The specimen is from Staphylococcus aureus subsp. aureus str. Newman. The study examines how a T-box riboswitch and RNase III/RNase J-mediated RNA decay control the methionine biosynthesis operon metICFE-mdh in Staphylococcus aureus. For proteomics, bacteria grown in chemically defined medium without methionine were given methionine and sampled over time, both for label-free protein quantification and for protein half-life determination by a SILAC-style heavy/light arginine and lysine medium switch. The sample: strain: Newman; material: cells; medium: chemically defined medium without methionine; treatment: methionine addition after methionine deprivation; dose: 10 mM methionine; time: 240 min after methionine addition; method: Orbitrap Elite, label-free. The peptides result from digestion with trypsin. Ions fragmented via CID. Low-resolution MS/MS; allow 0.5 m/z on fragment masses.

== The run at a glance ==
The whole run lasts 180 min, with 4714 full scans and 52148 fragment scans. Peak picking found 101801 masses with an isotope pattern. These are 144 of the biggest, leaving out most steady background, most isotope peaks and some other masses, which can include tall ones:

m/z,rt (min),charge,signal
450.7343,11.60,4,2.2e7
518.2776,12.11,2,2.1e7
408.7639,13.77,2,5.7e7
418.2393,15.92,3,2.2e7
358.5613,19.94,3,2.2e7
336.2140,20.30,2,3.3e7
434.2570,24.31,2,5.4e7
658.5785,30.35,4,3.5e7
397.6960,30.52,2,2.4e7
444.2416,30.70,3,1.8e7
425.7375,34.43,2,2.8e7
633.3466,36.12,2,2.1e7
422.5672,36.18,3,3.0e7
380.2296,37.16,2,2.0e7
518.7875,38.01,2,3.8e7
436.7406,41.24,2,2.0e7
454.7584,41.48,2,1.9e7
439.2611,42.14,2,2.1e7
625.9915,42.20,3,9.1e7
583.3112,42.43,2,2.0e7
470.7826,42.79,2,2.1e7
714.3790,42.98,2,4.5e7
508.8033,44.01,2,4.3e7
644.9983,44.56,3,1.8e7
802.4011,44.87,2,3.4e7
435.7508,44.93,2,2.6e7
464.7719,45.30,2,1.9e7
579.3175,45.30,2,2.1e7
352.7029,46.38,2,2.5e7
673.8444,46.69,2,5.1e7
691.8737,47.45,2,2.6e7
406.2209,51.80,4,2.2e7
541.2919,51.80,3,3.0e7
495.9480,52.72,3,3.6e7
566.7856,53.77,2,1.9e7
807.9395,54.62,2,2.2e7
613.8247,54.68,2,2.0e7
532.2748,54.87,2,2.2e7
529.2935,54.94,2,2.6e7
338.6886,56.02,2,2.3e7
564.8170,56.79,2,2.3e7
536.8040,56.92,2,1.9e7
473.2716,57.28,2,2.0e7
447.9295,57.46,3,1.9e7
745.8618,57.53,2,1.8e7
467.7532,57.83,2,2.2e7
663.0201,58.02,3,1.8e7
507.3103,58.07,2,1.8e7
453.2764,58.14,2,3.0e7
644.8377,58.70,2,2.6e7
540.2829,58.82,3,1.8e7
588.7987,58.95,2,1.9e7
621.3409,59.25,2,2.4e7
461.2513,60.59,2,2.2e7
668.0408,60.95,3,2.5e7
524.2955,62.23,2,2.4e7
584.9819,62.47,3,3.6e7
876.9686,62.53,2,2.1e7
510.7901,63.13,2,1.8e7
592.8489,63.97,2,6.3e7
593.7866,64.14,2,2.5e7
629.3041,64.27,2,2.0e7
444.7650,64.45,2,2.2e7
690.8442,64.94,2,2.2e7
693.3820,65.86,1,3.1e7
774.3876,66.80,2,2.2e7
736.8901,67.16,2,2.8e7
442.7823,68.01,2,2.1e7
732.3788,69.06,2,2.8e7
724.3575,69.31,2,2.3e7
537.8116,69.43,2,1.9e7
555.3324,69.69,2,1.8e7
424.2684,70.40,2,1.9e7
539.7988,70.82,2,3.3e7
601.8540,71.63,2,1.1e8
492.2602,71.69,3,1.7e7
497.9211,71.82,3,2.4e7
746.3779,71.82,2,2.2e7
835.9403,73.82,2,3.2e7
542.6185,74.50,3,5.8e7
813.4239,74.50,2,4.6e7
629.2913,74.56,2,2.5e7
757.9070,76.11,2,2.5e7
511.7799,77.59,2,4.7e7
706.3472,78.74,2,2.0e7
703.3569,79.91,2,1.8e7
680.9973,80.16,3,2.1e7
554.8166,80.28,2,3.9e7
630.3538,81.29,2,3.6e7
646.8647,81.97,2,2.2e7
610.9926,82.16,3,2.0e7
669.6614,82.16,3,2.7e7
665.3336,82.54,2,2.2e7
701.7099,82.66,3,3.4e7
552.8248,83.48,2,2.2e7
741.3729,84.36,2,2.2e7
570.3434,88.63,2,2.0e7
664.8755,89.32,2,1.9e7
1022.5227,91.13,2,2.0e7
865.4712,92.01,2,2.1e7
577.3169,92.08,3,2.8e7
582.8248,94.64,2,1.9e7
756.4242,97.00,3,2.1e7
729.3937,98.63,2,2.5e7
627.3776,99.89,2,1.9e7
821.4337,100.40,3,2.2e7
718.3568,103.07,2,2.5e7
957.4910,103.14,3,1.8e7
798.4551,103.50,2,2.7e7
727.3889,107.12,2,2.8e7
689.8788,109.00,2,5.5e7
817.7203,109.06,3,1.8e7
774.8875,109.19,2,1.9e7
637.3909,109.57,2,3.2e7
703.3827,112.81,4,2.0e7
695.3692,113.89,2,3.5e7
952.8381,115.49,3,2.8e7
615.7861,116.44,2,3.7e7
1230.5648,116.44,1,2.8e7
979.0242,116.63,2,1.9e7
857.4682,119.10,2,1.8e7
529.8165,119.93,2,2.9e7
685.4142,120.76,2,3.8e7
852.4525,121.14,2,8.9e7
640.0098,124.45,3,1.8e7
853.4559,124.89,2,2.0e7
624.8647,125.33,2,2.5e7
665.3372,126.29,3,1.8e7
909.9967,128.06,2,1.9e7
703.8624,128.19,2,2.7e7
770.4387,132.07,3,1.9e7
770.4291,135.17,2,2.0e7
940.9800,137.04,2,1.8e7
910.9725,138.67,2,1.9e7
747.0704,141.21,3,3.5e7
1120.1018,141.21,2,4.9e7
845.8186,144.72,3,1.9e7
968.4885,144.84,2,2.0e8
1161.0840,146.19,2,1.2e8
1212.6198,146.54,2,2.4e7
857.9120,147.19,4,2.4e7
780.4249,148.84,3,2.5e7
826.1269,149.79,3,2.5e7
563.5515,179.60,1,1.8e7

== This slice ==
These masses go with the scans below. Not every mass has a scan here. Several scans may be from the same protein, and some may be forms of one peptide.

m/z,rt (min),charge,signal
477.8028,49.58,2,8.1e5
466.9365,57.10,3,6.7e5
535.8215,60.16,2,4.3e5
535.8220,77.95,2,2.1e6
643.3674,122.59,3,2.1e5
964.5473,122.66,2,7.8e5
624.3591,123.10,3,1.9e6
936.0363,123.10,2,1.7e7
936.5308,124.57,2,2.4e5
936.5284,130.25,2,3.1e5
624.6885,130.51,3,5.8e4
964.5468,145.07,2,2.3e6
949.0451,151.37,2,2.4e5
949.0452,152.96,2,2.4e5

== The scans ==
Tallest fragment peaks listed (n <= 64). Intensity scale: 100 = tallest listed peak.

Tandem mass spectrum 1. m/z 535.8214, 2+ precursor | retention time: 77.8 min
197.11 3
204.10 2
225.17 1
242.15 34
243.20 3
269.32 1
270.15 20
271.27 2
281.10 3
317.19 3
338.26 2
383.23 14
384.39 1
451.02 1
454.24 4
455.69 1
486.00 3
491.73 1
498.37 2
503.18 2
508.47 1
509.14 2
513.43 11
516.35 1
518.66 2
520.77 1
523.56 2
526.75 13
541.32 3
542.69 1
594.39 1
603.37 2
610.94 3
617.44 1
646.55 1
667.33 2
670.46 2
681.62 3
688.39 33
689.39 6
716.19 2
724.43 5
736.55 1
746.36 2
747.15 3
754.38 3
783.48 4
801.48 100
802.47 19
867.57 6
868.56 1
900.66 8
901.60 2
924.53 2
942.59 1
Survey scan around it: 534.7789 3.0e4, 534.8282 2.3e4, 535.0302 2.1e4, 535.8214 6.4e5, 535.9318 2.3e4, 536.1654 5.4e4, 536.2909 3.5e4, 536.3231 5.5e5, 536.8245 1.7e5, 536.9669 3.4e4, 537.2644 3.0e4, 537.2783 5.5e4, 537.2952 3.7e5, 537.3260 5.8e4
Assignments:
y7	801.48
a2	242.15
y6	688.39
b2	270.15
y7 iso1	802.47
b3	383.23
p-H2O++	526.75
y8	900.66
b7	867.57
y6 iso1	689.39
y7-H2O	783.48
y4	454.24
y5	541.32
y3	317.19
b6	754.38
y8 iso1	901.60
b8	924.53
b3 iso1	384.39
b7 iso1	868.56
Peptide: (+57.02)-IVLFSHLGK
Confidence: strong, 85%
Source protein: Phosphoglycerate kinase (pgk, A6QF82)

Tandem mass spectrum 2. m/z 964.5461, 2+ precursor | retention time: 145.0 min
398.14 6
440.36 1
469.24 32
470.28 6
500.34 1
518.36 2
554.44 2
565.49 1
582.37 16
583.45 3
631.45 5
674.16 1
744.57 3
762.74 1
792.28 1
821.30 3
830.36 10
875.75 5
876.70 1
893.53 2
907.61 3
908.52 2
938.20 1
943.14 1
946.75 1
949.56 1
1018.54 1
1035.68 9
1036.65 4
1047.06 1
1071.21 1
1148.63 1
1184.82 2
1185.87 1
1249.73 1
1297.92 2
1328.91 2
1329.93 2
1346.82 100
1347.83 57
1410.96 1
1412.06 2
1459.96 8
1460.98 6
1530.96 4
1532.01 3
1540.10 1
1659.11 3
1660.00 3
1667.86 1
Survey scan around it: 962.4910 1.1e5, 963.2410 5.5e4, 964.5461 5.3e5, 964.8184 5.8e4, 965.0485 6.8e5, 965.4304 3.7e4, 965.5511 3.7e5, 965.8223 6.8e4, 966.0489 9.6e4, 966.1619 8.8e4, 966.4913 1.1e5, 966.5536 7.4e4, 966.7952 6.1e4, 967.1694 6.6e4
Assignments:
y12	1346.82
y12 iso1	1347.83
b4	469.24
b5	582.37
y15++	830.36
y9	1035.68
y13	1459.96
y13 iso1	1460.98
b4 iso1	470.28
y6	631.45
b8-H2O	875.75
y9 iso1	1036.65
y14	1530.96
y15-H2O++	821.30
y15	1659.11
y14 iso1	1532.01
b5 iso1	583.45
y15 iso1	1660.00
y8	907.61
y7	744.57
y5	518.36
y12-NH3	1329.93
b10	1184.82
y12-H2O	1328.91
y8 iso1	908.52
b10 iso1	1185.87
b12	1410.96
Peptide: (+57.02)-IVQALPTIQYIIEQGGK
Confidence: moderate, 70%
Source protein: Phosphoglycerate kinase (pgk, A6QF82), if the peptide is right

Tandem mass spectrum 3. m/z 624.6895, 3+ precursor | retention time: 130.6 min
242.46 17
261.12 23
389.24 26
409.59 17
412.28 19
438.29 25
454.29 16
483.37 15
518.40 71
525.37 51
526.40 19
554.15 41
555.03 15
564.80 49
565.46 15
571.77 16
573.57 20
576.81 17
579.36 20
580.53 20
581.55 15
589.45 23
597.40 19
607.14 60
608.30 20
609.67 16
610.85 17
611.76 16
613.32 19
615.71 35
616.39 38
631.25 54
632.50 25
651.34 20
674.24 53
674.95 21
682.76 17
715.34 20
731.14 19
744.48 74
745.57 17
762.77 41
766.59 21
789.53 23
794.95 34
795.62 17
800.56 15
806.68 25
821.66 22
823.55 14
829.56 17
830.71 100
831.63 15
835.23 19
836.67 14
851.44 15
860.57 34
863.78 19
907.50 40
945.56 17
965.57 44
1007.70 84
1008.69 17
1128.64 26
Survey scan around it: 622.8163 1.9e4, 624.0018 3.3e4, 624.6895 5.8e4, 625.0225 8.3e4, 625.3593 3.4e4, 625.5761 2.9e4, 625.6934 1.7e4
Assignments:
y15++	830.71
y7	744.48
y5	518.40
y6	631.25
y12++	674.24
b5	525.37
b10++	564.80
b9	965.57
y8	907.50
y4	389.24
b10	1128.64
b14++	806.68
y3	261.12
y14++	766.59
b5 iso1	526.40
b4	412.28
b16++	863.78
y6-H2O	613.32
y13++	731.14
b15++	835.23
y7 iso1	745.57
y8++	454.29
b9++	483.37
b8	836.67
Peptide: IVQALPTIQ(+0.98)YIIEQGGK
Confidence: very strong, 98%
Source protein: Phosphoglycerate kinase (pgk, A6QF82)

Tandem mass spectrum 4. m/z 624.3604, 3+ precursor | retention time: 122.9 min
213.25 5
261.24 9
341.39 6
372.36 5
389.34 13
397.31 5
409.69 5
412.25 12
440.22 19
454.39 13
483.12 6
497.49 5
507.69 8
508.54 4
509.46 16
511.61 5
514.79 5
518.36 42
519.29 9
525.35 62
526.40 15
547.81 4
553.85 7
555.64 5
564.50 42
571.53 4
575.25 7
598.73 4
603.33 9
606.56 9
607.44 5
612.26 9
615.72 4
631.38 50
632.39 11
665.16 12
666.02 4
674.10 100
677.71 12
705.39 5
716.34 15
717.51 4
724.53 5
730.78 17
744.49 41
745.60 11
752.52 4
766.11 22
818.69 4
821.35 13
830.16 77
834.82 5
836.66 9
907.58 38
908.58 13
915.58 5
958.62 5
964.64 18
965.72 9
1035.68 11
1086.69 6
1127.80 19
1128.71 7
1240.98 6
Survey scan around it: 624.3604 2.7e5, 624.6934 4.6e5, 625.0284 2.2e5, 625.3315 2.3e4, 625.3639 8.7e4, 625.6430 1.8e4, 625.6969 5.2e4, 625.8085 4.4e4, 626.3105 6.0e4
Relative to scan 3, this peptide measures about 0.99 Da lighter. Shared peaks include that scan's y5, y6, y7, y8, y8++, y12++, y13++ and y14++.
Assignments:
y12++	674.10
y15++	830.16
b5	525.35
y6	631.38
y5	518.36
b10++	564.50
y7	744.49
y8	907.58
y14++	766.11
b10	1127.80
b9	964.64
y13++	730.78
y9-H2O++	509.46
b5 iso1	526.40
y8 iso1	908.58
y4	389.34
y8++	454.39
y12-H2O++	665.16
b4	412.25
b12++	677.71
y7 iso1	745.60
y6 iso1	632.39
y9	1035.68
b8	836.66
b9 iso1	965.72
y5 iso1	519.29
y3	261.24
b10 iso1	1128.71
b3	341.39
b7-H2O	705.39
b2	213.25
Peptide: IVQALPTIQYIIEQGGK
Confidence: very strong, 99%
Source protein: Phosphoglycerate kinase (pgk, A6QF82)

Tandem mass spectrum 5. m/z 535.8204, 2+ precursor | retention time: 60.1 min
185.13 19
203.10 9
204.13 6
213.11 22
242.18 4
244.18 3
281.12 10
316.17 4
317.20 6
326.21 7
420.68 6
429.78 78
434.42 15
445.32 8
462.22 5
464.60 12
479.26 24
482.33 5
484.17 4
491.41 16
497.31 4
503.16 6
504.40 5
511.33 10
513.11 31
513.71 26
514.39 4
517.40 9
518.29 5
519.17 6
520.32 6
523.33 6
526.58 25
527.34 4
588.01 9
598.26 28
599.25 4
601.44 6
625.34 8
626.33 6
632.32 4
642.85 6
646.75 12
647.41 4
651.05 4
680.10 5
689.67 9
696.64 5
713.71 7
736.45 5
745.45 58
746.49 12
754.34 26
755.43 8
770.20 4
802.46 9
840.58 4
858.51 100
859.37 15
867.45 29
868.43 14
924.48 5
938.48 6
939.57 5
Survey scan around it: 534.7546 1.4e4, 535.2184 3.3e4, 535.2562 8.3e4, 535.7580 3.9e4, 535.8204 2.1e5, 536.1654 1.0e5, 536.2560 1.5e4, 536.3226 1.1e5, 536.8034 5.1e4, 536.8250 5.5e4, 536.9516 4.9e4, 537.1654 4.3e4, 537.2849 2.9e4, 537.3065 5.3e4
Same precursor as scan 1, but 18 min earlier. A modification may sit on another residue here, which would move the fragments between the two sites. Shared peaks include that scan's b6, b7, b8 and y3.
Assignments:
y7	858.51
y7++	429.78
y6	745.45
b7	867.45
y5	598.26
b6	754.34
p-H2O++	526.58
y8++	479.26
b2	213.11
a2	185.13
b7++	434.42
y7 iso1	859.37
b7 iso1	868.43
y6 iso1	746.49
y4	511.33
a4	445.32
b6 iso1	755.43
b3	326.21
y3	317.20
y2	204.13
b8	924.48
b6-H2O	736.45
y5 iso1	599.25
Peptide: IVLFSH(+57.02)LGK
Confidence: strong, 90%
Source protein: Phosphoglycerate kinase (pgk, A6QF82)

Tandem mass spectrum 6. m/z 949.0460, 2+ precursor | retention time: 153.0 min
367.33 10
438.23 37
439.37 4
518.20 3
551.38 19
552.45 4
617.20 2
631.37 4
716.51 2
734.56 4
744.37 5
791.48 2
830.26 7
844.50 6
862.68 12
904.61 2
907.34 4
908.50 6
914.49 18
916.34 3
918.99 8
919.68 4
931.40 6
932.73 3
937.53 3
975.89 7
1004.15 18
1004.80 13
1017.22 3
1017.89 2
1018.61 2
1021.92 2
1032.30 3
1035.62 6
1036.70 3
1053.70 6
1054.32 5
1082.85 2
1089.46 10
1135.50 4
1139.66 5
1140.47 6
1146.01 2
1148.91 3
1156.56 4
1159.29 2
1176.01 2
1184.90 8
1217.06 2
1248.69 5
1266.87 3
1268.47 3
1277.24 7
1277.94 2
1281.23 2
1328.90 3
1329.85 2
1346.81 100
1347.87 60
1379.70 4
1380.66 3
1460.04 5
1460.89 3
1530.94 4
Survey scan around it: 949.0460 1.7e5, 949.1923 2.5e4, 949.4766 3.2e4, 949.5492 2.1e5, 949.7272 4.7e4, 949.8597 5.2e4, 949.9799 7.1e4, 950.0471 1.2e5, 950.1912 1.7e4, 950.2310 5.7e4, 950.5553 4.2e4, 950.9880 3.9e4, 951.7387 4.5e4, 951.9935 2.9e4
Against scan 4, the neutral mass is about 26.02 Da heavier. Shared peaks include that scan's y7 and y9. Shifted by that mass: that scan's b3 to 367.33, b4 to 438.23, b5 to 551.38, b8 to 862.68.
Assignments:
y12	1346.81
y12 iso1	1347.87
b4	438.23
b5	551.38
b8	862.68
b3	367.33
y9	1035.62
b8-H2O	844.50
y7	744.37
b11-H2O	1248.69
y14	1530.94
b4 iso1	439.37
b5 iso1	552.45
y12-H2O	1328.90
y9 iso1	1036.70
b11	1266.87
y9-NH3	1018.61
Peptide: (+26.02)-IVQALPTIQYIIEQGGK
Confidence: strong, 90%
Source protein: Phosphoglycerate kinase (pgk, A6QF82)

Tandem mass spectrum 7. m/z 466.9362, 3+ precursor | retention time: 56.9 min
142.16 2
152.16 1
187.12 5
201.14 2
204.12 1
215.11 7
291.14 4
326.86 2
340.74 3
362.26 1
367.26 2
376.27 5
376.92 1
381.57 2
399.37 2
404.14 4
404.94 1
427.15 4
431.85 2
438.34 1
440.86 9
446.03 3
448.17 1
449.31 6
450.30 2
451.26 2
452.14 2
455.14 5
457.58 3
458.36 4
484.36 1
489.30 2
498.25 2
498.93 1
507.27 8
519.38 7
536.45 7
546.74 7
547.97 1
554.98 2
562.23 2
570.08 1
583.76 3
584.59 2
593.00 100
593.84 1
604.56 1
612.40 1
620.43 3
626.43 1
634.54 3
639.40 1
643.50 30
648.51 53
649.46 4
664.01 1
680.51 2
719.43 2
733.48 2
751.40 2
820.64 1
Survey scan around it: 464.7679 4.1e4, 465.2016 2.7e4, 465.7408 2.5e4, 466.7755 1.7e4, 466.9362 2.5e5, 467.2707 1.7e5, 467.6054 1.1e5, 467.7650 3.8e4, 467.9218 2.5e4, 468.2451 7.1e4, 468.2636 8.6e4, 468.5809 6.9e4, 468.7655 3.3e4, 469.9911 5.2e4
Assignments: -
Peptide: unassigned

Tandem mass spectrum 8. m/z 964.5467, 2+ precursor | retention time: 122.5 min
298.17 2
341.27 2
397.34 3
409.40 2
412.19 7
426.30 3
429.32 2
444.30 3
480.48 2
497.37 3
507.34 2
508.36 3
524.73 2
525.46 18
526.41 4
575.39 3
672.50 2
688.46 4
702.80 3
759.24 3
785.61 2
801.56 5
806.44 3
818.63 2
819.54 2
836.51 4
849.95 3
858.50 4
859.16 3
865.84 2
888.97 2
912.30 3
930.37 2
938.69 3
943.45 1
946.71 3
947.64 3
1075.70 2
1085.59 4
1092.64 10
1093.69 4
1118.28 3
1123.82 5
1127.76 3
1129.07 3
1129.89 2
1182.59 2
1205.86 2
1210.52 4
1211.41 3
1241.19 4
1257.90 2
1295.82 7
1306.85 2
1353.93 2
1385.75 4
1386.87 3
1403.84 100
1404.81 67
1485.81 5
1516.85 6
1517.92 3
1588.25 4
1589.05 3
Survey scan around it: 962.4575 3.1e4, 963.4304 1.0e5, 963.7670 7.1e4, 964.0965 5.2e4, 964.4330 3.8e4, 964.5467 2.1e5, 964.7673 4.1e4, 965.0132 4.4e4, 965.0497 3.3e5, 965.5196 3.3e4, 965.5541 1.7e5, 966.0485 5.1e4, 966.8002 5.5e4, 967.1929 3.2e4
Assignments:
y12	1403.84
y12 iso1	1404.81
b5	525.46
y9	1092.64
b4	412.19
y13	1516.85
y7	801.56
b5 iso1	526.41
y9 iso1	1093.69
b8	836.51
y12-H2O	1385.75
y6	688.46
a5	497.37
b5-NH3	508.36
y5	575.39
y13++	759.24
y13 iso1	1517.92
b10	1127.76
b8-H2O	818.63
b3	341.27
b12	1353.93
y9-NH3	1075.70
Peptide: IVQALPTIQYIIE(+57.02)QGGK
Confidence: weak, 45%
Alternatives: IVQALPTIQYIIEQGGK(+57.02) [very weak, 20%]
Source protein: Phosphoglycerate kinase (pgk, A6QF82), if the peptide is right

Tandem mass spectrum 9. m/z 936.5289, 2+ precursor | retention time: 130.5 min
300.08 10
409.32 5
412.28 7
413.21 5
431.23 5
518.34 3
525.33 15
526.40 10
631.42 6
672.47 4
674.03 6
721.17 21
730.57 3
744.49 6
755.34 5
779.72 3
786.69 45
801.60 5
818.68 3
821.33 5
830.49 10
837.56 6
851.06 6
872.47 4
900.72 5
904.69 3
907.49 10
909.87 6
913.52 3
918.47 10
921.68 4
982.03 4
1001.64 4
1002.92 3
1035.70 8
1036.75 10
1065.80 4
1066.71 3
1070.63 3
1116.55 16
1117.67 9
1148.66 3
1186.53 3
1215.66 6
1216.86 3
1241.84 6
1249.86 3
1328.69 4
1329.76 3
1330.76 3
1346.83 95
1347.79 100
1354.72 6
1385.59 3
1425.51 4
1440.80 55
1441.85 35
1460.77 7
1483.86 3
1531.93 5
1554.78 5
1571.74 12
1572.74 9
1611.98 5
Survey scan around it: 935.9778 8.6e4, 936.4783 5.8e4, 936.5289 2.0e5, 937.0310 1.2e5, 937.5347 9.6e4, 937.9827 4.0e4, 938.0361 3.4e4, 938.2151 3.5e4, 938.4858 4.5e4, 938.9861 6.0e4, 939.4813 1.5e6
Assignments:
y12 iso1	1347.79
y12	1346.83
y15++	830.49
y8	907.49
y9	1035.70
y7	744.49
b12	1354.72
y12++	674.03
y6	631.42
b11	1241.84
b8	837.56
b14	1611.98
y12-H2O	1328.69
y11	1249.86
y5	518.34
y10	1148.66
b13	1483.86
y13++	730.57
Peptide: IVQ(+0.98)ALPTIQYIIEQGGK
Confidence: very weak, 30%
Alternatives: IVQALPTIQ(+0.98)YIIEQGGK [very weak, 20%]
Source protein: Phosphoglycerate kinase (pgk, A6QF82), if the peptide is right

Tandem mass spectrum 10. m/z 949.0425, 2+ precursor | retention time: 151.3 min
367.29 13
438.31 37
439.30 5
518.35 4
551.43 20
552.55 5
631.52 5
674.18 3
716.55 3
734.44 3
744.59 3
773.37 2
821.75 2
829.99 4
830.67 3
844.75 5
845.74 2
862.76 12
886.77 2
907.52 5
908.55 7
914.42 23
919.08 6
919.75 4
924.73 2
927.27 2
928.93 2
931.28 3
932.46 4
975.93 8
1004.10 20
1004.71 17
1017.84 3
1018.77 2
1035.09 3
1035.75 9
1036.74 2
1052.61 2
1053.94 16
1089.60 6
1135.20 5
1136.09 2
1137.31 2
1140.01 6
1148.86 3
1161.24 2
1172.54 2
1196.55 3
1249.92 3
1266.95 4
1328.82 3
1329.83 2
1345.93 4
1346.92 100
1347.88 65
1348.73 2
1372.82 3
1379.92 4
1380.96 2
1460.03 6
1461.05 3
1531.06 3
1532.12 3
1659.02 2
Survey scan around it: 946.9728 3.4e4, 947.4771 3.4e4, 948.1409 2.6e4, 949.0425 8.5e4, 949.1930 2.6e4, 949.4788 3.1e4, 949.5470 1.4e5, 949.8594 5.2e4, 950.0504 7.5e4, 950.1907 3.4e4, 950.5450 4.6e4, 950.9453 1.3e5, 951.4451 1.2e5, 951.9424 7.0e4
Same precursor as scan 6, but 2 min earlier. The peaks in common include scan 6's b4, b5, b8, b11, y7, y9, y12 and y14.
Assignments:
y12	1346.92
y12 iso1	1347.88
b4	438.31
b5	551.43
b3	367.29
b8	862.76
y9	1035.75
y13	1460.03
b8-H2O	844.75
y8	907.52
b4 iso1	439.30
b5 iso1	552.55
b12	1379.92
y5	518.35
b11	1266.95
y12-H2O	1328.82
y10	1148.86
y14	1531.06
y7	744.59
y14 iso1	1532.12
y12++	674.18
y13 iso1	1461.05
y9 iso1	1036.74
b12 iso1	1380.96
y15	1659.02
Peptide: (+26.02)-IVQALPTIQYIIEQGGK
Confidence: strong, 90%
Source protein: Phosphoglycerate kinase (pgk, A6QF82)

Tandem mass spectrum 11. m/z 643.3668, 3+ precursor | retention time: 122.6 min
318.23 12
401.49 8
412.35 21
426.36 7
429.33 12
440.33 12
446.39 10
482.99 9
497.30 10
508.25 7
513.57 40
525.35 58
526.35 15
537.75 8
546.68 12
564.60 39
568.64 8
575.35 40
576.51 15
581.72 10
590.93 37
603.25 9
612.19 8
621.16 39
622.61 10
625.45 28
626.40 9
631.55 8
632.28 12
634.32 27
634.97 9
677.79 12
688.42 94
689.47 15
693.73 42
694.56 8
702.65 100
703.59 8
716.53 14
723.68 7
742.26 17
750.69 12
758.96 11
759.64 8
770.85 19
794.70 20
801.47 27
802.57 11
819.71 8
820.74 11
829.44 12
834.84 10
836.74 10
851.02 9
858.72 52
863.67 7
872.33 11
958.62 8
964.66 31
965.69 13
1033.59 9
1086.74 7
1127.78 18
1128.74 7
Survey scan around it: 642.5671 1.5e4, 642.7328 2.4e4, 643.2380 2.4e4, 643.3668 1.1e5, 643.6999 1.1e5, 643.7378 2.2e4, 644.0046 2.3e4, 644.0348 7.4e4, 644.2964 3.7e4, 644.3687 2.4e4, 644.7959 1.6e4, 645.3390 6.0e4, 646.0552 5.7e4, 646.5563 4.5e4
Assignments: -
Peptide: unassigned

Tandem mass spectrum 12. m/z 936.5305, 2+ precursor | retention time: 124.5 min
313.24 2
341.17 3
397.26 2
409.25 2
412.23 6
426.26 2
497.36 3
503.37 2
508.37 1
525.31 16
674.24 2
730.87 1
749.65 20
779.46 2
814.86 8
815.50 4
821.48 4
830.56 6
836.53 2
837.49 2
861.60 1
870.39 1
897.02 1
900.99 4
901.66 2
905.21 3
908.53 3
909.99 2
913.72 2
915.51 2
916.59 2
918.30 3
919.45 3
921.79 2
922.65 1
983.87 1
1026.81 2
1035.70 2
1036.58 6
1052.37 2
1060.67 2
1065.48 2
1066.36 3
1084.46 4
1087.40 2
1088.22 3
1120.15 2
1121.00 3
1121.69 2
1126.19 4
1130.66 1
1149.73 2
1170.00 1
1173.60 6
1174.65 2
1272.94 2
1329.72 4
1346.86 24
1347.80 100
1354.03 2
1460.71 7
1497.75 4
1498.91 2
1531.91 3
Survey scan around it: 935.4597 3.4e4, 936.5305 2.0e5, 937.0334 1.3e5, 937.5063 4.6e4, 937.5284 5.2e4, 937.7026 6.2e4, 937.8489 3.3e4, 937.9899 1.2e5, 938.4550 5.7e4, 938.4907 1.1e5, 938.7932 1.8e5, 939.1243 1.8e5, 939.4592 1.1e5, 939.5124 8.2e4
Same neutral mass as scan 3, at another charge, but 6 min earlier. A modification may sit on another residue here, which would move the fragments between the two sites. The peaks in common include that scan's b4, b5, b8 and y15++.
Assignments:
y12	1347.80
b5	525.31
y13	1460.71
b4	412.23
y9	1036.58
y15++	830.56
y15-H2O++	821.48
y12-H2O	1329.72
y8	908.53
y14	1531.91
a5	497.36
b3	341.17
b8	836.53
b5-NH3	508.37
Peptide: IVQALPTIQYIIEQ(+0.98)GGK
Confidence: strong, 90%
Source protein: Phosphoglycerate kinase (pgk, A6QF82)

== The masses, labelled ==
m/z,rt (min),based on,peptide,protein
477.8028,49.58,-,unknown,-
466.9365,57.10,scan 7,unknown,-
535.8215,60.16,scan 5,IVLFSH(+57.02)LGK,pgk
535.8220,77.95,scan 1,(+57.02)-IVLFSHLGK,pgk
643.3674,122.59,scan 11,unknown,-
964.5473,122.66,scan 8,IVQALPTIQYIIE(+57.02)QGGK (only a guess),"pgk, if the peptide is right"
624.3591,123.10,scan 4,IVQALPTIQYIIEQGGK,pgk
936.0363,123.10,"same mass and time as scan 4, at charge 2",IVQALPTIQYIIEQGGK,pgk
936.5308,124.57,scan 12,IVQALPTIQYIIEQ(+0.98)GGK,pgk
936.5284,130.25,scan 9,IVQ(+0.98)ALPTIQYIIEQGGK (only a guess),"pgk, if the peptide is right"
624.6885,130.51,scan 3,IVQALPTIQ(+0.98)YIIEQGGK,pgk
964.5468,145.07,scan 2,(+57.02)-IVQALPTIQYIIEQGGK (uncertain),"pgk, if the peptide is right"
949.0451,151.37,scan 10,(+26.02)-IVQALPTIQYIIEQGGK,pgk
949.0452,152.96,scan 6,(+26.02)-IVQALPTIQYIIEQGGK,pgk

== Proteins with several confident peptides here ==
- Scans 1, 3, 4, 5, 6, 10 and 12: 2 peptides of Phosphoglycerate kinase (pgk, A6QF82). These scans cover residues 37-62 of its 396 residues. Scans 2, 8 and 9 may belong here too.